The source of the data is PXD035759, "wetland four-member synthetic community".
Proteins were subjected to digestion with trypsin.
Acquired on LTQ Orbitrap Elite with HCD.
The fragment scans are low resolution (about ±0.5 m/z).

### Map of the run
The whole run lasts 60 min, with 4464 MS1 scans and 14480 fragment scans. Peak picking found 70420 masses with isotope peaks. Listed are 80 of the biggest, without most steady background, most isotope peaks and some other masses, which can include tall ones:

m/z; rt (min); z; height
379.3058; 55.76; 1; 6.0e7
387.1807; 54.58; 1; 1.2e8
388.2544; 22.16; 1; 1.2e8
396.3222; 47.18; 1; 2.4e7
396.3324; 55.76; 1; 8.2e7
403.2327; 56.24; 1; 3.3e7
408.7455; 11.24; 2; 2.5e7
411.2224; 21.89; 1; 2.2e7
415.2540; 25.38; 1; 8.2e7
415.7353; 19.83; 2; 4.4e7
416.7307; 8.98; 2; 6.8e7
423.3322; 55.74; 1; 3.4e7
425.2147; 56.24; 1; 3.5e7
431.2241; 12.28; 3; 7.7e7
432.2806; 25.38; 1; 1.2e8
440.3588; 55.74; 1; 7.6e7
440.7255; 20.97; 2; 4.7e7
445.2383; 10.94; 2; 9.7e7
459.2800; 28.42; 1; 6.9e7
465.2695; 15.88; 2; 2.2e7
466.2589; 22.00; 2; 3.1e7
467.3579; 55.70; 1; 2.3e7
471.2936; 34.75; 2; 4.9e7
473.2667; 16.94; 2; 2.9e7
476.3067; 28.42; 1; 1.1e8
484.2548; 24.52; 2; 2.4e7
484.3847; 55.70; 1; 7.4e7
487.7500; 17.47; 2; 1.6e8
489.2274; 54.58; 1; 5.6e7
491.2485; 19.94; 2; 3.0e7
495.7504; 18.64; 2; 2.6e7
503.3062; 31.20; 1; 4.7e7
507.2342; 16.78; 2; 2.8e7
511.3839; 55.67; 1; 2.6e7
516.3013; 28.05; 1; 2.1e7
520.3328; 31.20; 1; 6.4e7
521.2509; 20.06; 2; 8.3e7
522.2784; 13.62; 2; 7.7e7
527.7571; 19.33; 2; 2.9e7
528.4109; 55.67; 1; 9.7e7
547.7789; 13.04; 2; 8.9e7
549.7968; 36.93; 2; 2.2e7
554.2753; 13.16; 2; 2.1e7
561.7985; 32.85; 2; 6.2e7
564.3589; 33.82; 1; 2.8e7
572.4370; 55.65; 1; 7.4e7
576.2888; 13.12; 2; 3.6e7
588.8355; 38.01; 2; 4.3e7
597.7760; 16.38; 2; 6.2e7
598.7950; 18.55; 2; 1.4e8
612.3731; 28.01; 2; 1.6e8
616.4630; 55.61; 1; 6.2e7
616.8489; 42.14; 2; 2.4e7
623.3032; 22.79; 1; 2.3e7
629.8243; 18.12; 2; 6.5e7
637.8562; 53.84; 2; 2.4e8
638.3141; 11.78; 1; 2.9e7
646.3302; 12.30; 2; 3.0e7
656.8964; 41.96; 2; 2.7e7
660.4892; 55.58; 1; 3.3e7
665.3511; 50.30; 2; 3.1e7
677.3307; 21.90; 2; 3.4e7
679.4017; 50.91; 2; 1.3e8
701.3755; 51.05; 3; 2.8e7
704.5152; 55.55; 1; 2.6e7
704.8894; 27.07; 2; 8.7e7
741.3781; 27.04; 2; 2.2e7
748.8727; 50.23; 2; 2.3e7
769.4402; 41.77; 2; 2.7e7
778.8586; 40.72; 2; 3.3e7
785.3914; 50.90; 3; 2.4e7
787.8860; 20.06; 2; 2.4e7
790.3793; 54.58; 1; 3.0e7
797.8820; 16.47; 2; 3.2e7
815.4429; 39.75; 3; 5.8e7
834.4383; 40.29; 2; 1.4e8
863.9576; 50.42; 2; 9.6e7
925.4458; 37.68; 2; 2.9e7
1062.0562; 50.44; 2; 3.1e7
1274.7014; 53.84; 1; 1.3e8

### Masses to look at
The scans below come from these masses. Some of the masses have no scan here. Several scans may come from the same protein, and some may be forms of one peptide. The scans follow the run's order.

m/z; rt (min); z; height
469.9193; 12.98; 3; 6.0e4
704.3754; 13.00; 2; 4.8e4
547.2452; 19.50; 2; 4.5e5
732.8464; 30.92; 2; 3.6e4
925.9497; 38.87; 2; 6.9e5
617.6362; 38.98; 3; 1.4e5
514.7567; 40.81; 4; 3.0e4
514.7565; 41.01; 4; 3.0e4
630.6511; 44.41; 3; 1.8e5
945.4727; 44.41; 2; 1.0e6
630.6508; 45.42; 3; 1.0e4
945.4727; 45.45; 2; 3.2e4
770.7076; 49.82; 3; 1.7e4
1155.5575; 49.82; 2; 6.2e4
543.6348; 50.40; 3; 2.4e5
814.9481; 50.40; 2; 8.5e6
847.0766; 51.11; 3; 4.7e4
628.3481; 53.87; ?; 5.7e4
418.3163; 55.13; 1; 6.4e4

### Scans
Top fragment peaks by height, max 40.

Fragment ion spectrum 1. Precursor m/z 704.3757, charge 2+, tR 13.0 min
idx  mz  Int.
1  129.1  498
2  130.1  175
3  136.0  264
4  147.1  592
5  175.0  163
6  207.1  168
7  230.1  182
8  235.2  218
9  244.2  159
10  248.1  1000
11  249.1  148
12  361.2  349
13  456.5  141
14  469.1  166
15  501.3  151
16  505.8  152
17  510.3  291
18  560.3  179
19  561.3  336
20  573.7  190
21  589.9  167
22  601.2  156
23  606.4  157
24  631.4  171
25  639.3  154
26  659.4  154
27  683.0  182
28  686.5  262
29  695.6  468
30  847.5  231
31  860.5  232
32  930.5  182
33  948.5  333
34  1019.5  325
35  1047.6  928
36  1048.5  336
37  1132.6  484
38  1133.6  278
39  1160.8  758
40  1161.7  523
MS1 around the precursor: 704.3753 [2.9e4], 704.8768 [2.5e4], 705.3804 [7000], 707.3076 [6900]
Identified fragments:
248.1	y2
361.2	y3
561.3	y5
573.7	y10^2+
175.0	b2
847.5	b8
948.5	b9
1047.6	b10
1160.8	b11
631.4	b12^2+
129.1	y1-H2O
230.1	y2-H2O
659.4	y6-NH3
244.2	b3-H2O
930.5	b9-H2O
147.1	y1 or a2
695.6	prec-H2O^2+
1048.5	b10 13C
1161.7	b11 13C
Best match: SSSSINRDTVITK (prob. 99%)
Protein: Uncharacterized protein (Ccel_0835, B8I8H9)

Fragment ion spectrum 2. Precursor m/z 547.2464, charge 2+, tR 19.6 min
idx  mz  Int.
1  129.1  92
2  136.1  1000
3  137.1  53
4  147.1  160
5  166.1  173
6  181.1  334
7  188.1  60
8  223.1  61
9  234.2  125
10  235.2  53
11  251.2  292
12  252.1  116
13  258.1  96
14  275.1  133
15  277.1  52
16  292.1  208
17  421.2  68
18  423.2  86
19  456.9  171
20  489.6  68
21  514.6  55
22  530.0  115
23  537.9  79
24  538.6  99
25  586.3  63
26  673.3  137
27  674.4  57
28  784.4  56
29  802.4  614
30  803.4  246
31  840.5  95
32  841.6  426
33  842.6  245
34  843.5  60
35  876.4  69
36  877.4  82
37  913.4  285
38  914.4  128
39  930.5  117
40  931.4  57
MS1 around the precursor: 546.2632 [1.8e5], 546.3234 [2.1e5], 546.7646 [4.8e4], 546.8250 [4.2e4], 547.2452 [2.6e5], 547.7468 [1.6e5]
Identified fragments:
147.1	y1
423.2	y3
586.3	y4
673.3	y5
802.4	y6
930.5	y7
292.1	b2
421.2	b3
129.1	y1-H2O
258.1	y2-H2O
784.4	y6-H2O
913.4	y7-NH3
456.9	y7-H2O^2+
275.1	b2-NH3
538.6	prec-H2O^2+
674.4	y5 13C
803.4	y6 13C
914.4	y7-NH3 13C
931.4	y7 13C
Best match: YQESYFEK (prob. 98%)
Protein: DUF4015 domain-containing protein (Ccel_2402, B8I5J6)

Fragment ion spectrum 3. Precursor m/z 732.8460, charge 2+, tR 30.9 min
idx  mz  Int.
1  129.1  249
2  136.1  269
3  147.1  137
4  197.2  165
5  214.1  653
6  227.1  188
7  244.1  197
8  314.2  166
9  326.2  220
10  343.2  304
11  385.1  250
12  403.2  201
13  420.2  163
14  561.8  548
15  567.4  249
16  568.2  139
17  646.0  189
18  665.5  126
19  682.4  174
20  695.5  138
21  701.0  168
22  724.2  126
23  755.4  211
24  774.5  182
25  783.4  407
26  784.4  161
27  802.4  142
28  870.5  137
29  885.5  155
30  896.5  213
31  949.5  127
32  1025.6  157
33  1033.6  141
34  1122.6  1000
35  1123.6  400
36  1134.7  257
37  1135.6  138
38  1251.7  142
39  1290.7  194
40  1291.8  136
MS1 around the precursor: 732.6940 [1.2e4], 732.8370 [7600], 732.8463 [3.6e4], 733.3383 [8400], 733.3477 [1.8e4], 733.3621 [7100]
Identified fragments:
147.1	y1
420.2	y4
567.4	y5
783.4	y7
896.5	y8
1025.6	y9
1122.6	y10
561.8	y10^2+
1251.7	y11
214.1	b2
343.2	b3
129.1	y1-H2O
244.1	y2-H2O
403.2	y4-NH3
197.2	b2-NH3
326.2	b3-NH3
755.4	a7
870.5	a8
682.4	b6 or y6
724.2	prec-H2O^2+
784.4	y7 13C
1123.6	y10 13C
Best match: VNEPEITDFSADK (prob. 99%)
Protein: Uncharacterized protein Ccel_3195 (Ccel_3195, B8I0F9)

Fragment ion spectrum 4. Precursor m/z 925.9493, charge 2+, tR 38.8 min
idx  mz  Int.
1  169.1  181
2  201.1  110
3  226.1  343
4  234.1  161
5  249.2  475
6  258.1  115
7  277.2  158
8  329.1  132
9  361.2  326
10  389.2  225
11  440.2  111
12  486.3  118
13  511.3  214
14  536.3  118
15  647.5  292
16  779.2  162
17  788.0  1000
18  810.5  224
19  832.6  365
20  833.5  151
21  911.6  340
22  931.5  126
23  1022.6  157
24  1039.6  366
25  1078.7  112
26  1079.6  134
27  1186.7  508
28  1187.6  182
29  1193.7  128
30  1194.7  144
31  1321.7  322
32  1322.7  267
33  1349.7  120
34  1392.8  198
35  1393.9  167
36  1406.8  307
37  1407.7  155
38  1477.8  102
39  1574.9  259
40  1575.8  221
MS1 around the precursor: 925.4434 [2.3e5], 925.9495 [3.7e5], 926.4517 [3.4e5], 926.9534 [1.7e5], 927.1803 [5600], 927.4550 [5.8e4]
Identified fragments:
810.5	y7
911.6	y8
1039.6	y9
1186.7	y10
1349.7	y11
1406.8	y12
1574.9	y14
788.0	y14^2+
277.2	b2
486.3	y4-NH3
1022.6	y9-NH3
779.2	y14-H2O^2+
249.2	a2
647.5	y6 or b6-H2O
1477.8	y13 or b13
1407.7	y12 13C
1575.8	y14 13C
Best match: YLPAGYFQTYGSEQVK (prob. 99%)
Protein: DUF4015 domain-containing protein (Ccel_2402, B8I5J6)

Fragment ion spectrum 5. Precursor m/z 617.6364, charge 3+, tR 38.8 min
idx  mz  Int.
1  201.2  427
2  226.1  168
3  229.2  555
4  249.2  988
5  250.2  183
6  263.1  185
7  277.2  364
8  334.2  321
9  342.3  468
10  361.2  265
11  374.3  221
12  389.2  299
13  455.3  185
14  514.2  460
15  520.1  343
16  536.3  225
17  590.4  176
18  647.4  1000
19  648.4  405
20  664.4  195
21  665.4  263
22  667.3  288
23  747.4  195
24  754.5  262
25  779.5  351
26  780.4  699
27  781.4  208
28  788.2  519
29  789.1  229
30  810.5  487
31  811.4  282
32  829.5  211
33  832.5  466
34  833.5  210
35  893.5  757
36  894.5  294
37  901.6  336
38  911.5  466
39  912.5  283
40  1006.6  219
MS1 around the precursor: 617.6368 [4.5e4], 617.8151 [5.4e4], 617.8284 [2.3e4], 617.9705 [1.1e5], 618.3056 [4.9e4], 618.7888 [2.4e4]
The same neutral mass as scan 4, in a different charge state and at about the same time. Recurring here: that scan's b2, y7, y8 and y14^2+.
Identified fragments:
374.3	y3
590.4	y5
647.4	y6
810.5	y7
911.5	y8
520.1	y9^2+
788.2	y14^2+
277.2	b2
665.4	b6
249.2	a2
648.4	y6 13C
811.4	y7 13C
912.5	y8 13C
Best match: YLPAGYFQTYGSEQVK (prob. 99%)
Protein: DUF4015 domain-containing protein (Ccel_2402, B8I5J6)

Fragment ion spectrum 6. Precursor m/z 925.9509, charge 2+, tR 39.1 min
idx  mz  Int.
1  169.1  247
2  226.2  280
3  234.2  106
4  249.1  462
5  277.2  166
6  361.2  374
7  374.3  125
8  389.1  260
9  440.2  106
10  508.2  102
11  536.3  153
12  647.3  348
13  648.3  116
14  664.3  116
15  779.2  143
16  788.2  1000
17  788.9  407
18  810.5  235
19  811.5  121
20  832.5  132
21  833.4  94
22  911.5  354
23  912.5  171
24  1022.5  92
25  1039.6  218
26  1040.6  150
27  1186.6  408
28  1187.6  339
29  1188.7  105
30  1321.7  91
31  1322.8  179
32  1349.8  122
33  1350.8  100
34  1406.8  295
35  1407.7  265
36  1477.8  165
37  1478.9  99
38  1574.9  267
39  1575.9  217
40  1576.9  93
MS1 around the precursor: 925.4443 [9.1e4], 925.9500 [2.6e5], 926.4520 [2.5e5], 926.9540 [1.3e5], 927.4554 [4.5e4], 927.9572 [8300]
Same neutral mass as scan 5, at another charge and at about the same time. Shared peaks include that scan's b2, y7, y8 and y14^2+.
Identified fragments:
810.5	y7
911.5	y8
1039.6	y9
1186.6	y10
1349.8	y11
1406.8	y12
1574.9	y14
788.2	y14^2+
277.2	b2
1022.5	y9-NH3
779.2	y14-H2O^2+
249.1	a2
374.3	y3 or b3
647.3	y6 or b6-H2O
1477.8	y13 or b13
811.5	y7 13C
912.5	y8 13C
1040.6	y9 13C
1187.6	y10 13C
1350.8	y11 13C
1407.7	y12 13C
1575.9	y14 13C
Best match: YLPAGYFQTYGSEQVK (prob. 99%)
Protein: DUF4015 domain-containing protein (Ccel_2402, B8I5J6)

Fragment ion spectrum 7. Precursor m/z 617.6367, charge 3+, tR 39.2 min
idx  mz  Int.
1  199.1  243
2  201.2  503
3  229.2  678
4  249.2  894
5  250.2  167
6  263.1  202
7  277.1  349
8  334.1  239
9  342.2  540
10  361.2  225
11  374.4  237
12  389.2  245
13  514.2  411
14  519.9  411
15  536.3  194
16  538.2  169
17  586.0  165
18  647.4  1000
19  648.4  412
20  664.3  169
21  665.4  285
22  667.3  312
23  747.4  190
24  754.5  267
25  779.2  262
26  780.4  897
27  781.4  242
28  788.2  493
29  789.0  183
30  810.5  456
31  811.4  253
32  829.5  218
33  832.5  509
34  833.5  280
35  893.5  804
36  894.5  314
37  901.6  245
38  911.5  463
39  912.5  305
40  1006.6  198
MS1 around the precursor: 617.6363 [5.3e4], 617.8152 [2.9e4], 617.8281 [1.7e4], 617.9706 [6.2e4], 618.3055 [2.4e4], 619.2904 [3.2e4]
The same precursor as scan 5 and at about the same time. Shared peaks include that scan's b2, b6, y3, y6, y7, y8 and y14^2+.
Identified fragments:
374.4	y3
647.4	y6
810.5	y7
911.5	y8
788.2	y14^2+
277.1	b2
665.4	b6
229.2	y2-NH3
249.2	a2
648.4	y6 13C
811.4	y7 13C
912.5	y8 13C
Best match: YLPAGYFQTYGSEQVK (prob. 90%)
Protein: DUF4015 domain-containing protein (Ccel_2402, B8I5J6)

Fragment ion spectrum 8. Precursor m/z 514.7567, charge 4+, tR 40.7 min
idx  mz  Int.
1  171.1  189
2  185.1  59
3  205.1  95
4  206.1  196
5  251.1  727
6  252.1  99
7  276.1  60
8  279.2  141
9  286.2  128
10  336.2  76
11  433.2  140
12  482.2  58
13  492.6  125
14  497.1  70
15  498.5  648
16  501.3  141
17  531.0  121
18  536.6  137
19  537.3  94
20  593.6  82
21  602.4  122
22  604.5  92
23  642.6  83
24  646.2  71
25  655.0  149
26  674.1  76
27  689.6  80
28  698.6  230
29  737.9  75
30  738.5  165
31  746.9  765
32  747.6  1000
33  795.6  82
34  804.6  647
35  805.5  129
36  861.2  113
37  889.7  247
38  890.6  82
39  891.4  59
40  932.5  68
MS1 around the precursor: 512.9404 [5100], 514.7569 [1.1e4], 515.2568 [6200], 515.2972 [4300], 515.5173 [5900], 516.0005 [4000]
Identified fragments:
276.1	y2
501.3	y4
602.4	y5
932.5	y8
531.0	y9^2+
604.5	y10^2+
655.0	y11^2+
698.6	y12^2+
746.9	y13^2+
861.2	y15^2+
889.7	y16^2+
593.6	y16^3+
642.6	y17^3+
279.2	b2
336.2	b3
689.6	y12-H2O^2+
737.9	y13-H2O^2+
795.6	y14-H2O^2+
251.1	a2
498.5	y13^3+ or b9^2+
804.6	y14^2+ or y7
Best match: MFGLDPSTFKQSDTPKEK (prob. 99%)
Protein: Uncharacterized protein (Ccel_0835, B8I8H9)

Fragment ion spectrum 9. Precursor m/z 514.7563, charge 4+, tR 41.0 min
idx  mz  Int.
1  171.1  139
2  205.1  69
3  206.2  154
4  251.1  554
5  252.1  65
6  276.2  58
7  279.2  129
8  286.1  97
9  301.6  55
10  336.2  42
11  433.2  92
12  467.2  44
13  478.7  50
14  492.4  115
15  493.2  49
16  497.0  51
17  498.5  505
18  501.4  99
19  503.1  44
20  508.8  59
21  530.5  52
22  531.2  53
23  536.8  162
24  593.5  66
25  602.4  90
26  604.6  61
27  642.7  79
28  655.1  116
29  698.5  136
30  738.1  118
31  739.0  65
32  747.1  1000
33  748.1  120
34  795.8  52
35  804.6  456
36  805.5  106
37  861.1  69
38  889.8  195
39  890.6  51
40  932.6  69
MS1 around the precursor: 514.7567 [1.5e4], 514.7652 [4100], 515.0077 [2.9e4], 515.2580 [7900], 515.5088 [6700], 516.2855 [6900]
Same precursor as scan 8 and at about the same time. Shared peaks include scan 8's y8, y10^2+, y11^2+, y12^2+, y13^2+, y15^2+, y16^2+ and y16^3+.
Identified fragments:
276.2	y2
501.4	y4
602.4	y5
932.6	y8
604.6	y10^2+
655.1	y11^2+
698.5	y12^2+
747.1	y13^2+
536.8	y14^3+
861.1	y15^2+
889.8	y16^2+
593.5	y16^3+
279.2	b2
336.2	b3
738.1	y13-H2O^2+
251.1	a2
498.5	y13^3+ or b9^2+
804.6	y14^2+ or y7
Best match: MFGLDPSTFKQSDTPKEK (prob. 99%)
Protein: Uncharacterized protein (Ccel_0835, B8I8H9)

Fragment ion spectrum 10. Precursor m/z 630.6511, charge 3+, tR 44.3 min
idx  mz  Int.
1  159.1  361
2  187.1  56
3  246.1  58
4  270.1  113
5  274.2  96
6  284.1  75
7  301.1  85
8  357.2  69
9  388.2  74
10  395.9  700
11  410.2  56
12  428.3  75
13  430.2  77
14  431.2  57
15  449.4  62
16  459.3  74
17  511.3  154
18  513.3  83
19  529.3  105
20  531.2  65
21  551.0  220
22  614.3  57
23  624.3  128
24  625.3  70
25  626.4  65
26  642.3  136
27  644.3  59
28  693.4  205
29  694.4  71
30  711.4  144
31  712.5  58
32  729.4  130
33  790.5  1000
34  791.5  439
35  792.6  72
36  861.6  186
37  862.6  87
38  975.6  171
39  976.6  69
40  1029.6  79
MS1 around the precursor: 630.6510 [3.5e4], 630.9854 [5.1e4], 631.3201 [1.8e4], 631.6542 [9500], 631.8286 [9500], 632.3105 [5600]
Identified fragments:
693.4	y6
790.5	y7
395.9	y7^2+
861.6	y8
975.6	y9
270.1	b3
357.2	b4
428.3	b5
529.3	b6
642.3	b7
729.4	b8
1029.6	b10
551.0	b11^2+
410.2	b5-H2O
511.3	b6-H2O
624.3	b7-H2O
711.4	b8-H2O
449.4	b9-H2O^2+
614.3	a7
159.1	immonium W
625.3	b7-H2O 13C
694.4	y6 13C
712.5	b8-H2O 13C
791.5	y7 13C
862.6	y8 13C
976.6	y9 13C
Best match: PGDSATLSWNAPGFQTIK (prob. 99%)
Protein: Uncharacterized protein Ccel_3195 (Ccel_3195, B8I0F9)

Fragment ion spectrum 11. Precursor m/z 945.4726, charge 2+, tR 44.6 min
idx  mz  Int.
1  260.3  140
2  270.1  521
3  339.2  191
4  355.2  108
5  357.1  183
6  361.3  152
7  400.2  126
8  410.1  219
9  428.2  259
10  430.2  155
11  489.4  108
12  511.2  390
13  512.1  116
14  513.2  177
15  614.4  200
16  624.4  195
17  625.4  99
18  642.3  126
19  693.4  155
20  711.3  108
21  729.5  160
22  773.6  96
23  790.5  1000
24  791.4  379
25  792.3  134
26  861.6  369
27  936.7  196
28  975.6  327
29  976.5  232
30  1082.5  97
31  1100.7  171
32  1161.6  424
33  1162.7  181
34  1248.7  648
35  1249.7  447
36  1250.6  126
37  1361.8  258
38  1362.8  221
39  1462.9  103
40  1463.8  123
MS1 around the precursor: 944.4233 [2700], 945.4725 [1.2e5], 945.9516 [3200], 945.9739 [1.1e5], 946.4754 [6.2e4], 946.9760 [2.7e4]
Same neutral mass as scan 10, at another charge and at about the same time. Recurring here: scan 10's b4, b5, b7, b8, y6, y7, y8 and y9.
Identified fragments:
260.3	y2
361.3	y3
489.4	y4
693.4	y6
790.5	y7
861.6	y8
975.6	y9
1161.6	y10
1248.7	y11
1361.8	y12
1462.9	y13
270.1	b3
357.1	b4
428.2	b5
642.3	b7
729.5	b8
1100.7	b11
339.2	b4-H2O
410.1	b5-H2O
511.2	b6-H2O
624.4	b7-H2O
711.3	b8-H2O
1082.5	b11-H2O
400.2	a5
614.4	a7
936.7	prec-H2O^2+
512.1	b6-H2O 13C
625.4	b7-H2O 13C
791.4	y7 13C
976.5	y9 13C
1162.7	y10 13C
1249.7	y11 13C
1362.8	y12 13C
Best match: PGDSATLSWNAPGFQTIK (prob. 99%)
Protein: Uncharacterized protein Ccel_3195 (Ccel_3195, B8I0F9)

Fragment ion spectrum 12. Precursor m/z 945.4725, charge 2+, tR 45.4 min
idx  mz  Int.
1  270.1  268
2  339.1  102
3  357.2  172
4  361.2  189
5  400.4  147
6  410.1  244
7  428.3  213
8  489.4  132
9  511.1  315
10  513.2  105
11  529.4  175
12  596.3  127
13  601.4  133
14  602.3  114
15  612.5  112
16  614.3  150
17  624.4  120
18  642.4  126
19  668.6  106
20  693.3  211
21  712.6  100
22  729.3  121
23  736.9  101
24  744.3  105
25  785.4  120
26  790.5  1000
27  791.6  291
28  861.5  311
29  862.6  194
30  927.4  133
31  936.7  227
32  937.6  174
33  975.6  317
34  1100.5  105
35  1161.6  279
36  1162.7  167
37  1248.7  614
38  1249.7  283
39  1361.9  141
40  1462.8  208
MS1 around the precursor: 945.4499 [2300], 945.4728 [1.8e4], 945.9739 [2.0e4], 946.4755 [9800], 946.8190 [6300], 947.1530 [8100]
The same precursor as scan 11. Shared peaks include scan 11's y4, y7, y8, y9, y10, y11, y12 and y13.
Identified fragments:
361.2	y3
489.4	y4
790.5	y7
861.5	y8
975.6	y9
1161.6	y10
1248.7	y11
1361.9	y12
1462.8	y13
270.1	b3
357.2	b4
428.3	b5
529.4	b6
642.4	b7
729.3	b8
1100.5	b11
339.1	b4-H2O
410.1	b5-H2O
511.1	b6-H2O
624.4	b7-H2O
614.3	a7
936.7	prec-H2O^2+
791.6	y7 13C
862.6	y8 13C
1162.7	y10 13C
1249.7	y11 13C
Best match: PGDSATLSWNAPGFQTIK (prob. 99%)
Protein: Uncharacterized protein Ccel_3195 (Ccel_3195, B8I0F9)

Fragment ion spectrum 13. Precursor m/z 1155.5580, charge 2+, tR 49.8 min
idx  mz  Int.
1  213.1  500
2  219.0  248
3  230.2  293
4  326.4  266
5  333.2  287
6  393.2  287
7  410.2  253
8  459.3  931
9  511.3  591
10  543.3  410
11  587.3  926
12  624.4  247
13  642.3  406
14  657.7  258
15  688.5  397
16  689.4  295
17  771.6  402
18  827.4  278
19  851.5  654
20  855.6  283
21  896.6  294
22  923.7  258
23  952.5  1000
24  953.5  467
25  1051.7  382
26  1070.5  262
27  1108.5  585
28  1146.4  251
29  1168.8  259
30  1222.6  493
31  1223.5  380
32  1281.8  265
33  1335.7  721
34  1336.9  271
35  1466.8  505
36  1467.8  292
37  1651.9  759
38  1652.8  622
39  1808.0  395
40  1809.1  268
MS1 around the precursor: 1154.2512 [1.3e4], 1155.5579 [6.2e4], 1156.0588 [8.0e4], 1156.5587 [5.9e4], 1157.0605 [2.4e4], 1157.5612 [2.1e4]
Identified fragments:
459.3	y4
587.3	y5
688.5	y6
851.5	y7
952.5	y8
1051.7	y9
1108.5	y10
1222.6	y11
1335.7	y12
1466.8	y13
1651.9	y15
1808.0	y17
230.2	y2-NH3
543.3	b6-NH3
642.3	b7-NH3
827.4	b9-NH3
1070.5	y20^2+ or b11-H2O
1146.4	prec-H2O^2+
953.5	y8 13C
1223.5	y11 13C
1336.9	y12 13C
1467.8	y13 13C
1652.8	y15 13C
1809.1	y17 13C
Best match: GIMSNGVGQMINGVTYTKPDLD (prob. 99%)
Protein: DUF4015 domain-containing protein (Ccel_2402, B8I5J6)

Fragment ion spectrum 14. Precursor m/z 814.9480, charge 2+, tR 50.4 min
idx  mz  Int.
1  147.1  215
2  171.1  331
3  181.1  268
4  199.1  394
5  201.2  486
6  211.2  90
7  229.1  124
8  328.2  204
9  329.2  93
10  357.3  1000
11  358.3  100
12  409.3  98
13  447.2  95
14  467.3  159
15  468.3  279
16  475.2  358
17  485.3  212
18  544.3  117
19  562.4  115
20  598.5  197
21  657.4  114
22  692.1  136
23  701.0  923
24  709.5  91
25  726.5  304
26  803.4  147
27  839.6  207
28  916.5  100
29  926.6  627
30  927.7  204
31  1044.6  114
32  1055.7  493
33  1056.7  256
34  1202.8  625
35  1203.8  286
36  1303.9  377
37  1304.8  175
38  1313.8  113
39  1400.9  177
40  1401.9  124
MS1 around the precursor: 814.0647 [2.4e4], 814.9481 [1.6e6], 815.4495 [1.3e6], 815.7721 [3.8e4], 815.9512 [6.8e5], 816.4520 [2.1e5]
Identified fragments:
147.1	y1
357.3	y3
485.3	y4
598.5	y5
726.5	y6
839.6	y7
926.6	y8
1055.7	y9
1202.8	y10
1303.9	y11
1400.9	y12
701.0	y12^2+
229.1	b2
467.3	y4-H2O
468.3	y4-NH3
709.5	y6-NH3
692.1	y12-H2O^2+
211.2	b2-H2O
409.3	b4-H2O
201.2	a2
358.3	y3 13C
927.7	y8 13C
1056.7	y9 13C
1203.8	y10 13C
1304.8	y11 13C
1401.9	y12 13C
Best match: DLPTFESIQIQPLK (prob. 99%)
Protein: Uncharacterized protein Ccel_3195 (Ccel_3195, B8I0F9)

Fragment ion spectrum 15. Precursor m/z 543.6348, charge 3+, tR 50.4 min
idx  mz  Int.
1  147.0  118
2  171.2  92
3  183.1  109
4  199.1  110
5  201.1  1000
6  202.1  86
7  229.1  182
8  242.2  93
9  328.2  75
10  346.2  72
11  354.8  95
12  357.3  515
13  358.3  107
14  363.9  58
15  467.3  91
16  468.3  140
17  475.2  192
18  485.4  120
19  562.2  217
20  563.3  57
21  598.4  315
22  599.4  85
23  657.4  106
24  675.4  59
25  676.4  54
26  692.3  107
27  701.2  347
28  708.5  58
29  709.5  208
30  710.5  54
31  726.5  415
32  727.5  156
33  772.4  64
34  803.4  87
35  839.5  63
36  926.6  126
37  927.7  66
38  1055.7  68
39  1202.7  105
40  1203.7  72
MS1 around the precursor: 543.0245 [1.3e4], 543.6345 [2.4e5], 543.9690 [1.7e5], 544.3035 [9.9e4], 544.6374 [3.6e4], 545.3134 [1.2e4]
The same neutral mass as scan 14, in a different charge state and at about the same time. Recurring here: that scan's y4, y5, y6, y7, y8, y9, y10 and y12^2+.
Identified fragments:
147.0	y1
357.3	y3
485.4	y4
598.4	y5
726.5	y6
363.9	y6^2+
839.5	y7
926.6	y8
1055.7	y9
1202.7	y10
701.2	y12^2+
229.1	b2
242.2	y2-H2O
467.3	y4-H2O
468.3	y4-NH3
708.5	y6-H2O
709.5	y6-NH3
772.4	b7-H2O
201.1	a2
675.4	a6
358.3	y3 13C
599.4	y5 13C
710.5	y6-NH3 13C
727.5	y6 13C
927.7	y8 13C
1203.7	y10 13C
Best match: DLPTFESIQIQPLK (prob. 99%)
Protein: Uncharacterized protein Ccel_3195 (Ccel_3195, B8I0F9)

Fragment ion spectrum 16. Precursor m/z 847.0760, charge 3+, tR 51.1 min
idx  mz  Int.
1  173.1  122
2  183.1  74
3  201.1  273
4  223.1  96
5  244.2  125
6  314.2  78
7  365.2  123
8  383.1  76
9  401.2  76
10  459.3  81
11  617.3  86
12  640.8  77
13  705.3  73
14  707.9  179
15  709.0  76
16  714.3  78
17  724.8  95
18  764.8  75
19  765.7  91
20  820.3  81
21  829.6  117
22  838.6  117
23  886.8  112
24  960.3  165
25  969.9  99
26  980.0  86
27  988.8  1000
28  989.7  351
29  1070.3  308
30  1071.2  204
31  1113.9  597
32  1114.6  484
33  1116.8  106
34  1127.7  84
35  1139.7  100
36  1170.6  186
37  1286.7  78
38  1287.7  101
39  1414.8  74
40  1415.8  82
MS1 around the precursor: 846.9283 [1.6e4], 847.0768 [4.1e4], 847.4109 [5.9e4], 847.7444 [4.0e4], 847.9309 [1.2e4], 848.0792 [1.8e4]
Identified fragments:
459.3	y5
1139.7	y10
1286.7	y11
1414.8	y12
707.9	y12^2+
764.8	y13^2+
886.8	y15^2+
960.3	y16^2+
988.8	y17^2+
1070.3	y18^2+
1113.9	y19^2+
201.1	b2
314.2	b3
401.2	b4
244.2	y3-NH3
183.1	b2-H2O
383.1	b4-H2O
173.1	a2
820.3	y14-H2O^2+ or y14-NH3^2+
1415.8	y12 13C
Best match: EAISYGFDEIQFDYVRFPTGGK (prob. 99%)
Protein: DUF4015 domain-containing protein (Ccel_2402, B8I5J6)

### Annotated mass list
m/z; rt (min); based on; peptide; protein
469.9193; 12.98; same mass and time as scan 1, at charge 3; SSSSINRDTVITK; Uncharacterized protein (B8I8H9)
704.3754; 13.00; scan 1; SSSSINRDTVITK; Uncharacterized protein (B8I8H9)
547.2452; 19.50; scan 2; YQESYFEK; DUF4015 domain-containing protein (B8I5J6)
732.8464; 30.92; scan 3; VNEPEITDFSADK; Ccel_3195
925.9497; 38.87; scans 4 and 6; YLPAGYFQTYGSEQVK; DUF4015 domain-containing protein (B8I5J6)
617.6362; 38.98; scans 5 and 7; YLPAGYFQTYGSEQVK; DUF4015 domain-containing protein (B8I5J6)
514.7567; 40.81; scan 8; MFGLDPSTFKQSDTPKEK; Uncharacterized protein (B8I8H9)
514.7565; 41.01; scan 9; MFGLDPSTFKQSDTPKEK; Uncharacterized protein (B8I8H9)
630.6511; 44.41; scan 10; PGDSATLSWNAPGFQTIK; Ccel_3195
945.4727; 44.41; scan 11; PGDSATLSWNAPGFQTIK; Ccel_3195
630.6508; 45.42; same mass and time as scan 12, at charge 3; PGDSATLSWNAPGFQTIK; Ccel_3195
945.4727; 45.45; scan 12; PGDSATLSWNAPGFQTIK; Ccel_3195
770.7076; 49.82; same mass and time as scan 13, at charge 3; GIMSNGVGQMINGVTYTKPDLD; DUF4015 domain-containing protein (B8I5J6)
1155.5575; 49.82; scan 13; GIMSNGVGQMINGVTYTKPDLD; DUF4015 domain-containing protein (B8I5J6)
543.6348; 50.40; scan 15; DLPTFESIQIQPLK; Ccel_3195
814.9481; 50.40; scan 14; DLPTFESIQIQPLK; Ccel_3195
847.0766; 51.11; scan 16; EAISYGFDEIQFDYVRFPTGGK; DUF4015 domain-containing protein (B8I5J6)
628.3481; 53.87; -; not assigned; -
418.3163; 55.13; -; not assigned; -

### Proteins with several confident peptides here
- Scans 1, 8 and 9: 2 peptides of Uncharacterized protein (Ccel_0835, B8I8H9). These scans cover residues 31-43 and 52-69 of its 257 residues.
- Scans 2, 4, 5, 6, 7, 13 and 16: 4 peptides of DUF4015 domain-containing protein (Ccel_2402, B8I5J6). These scans cover residues 234-255, 338-359, 396-411 and 434-441 of its 443 residues.
- Scans 3, 10, 11, 12, 14 and 15: 3 peptides of Uncharacterized protein Ccel_3195 (Ccel_3195, B8I0F9). These scans cover residues 157-170, 194-206 and 211-228 of its 361 residues.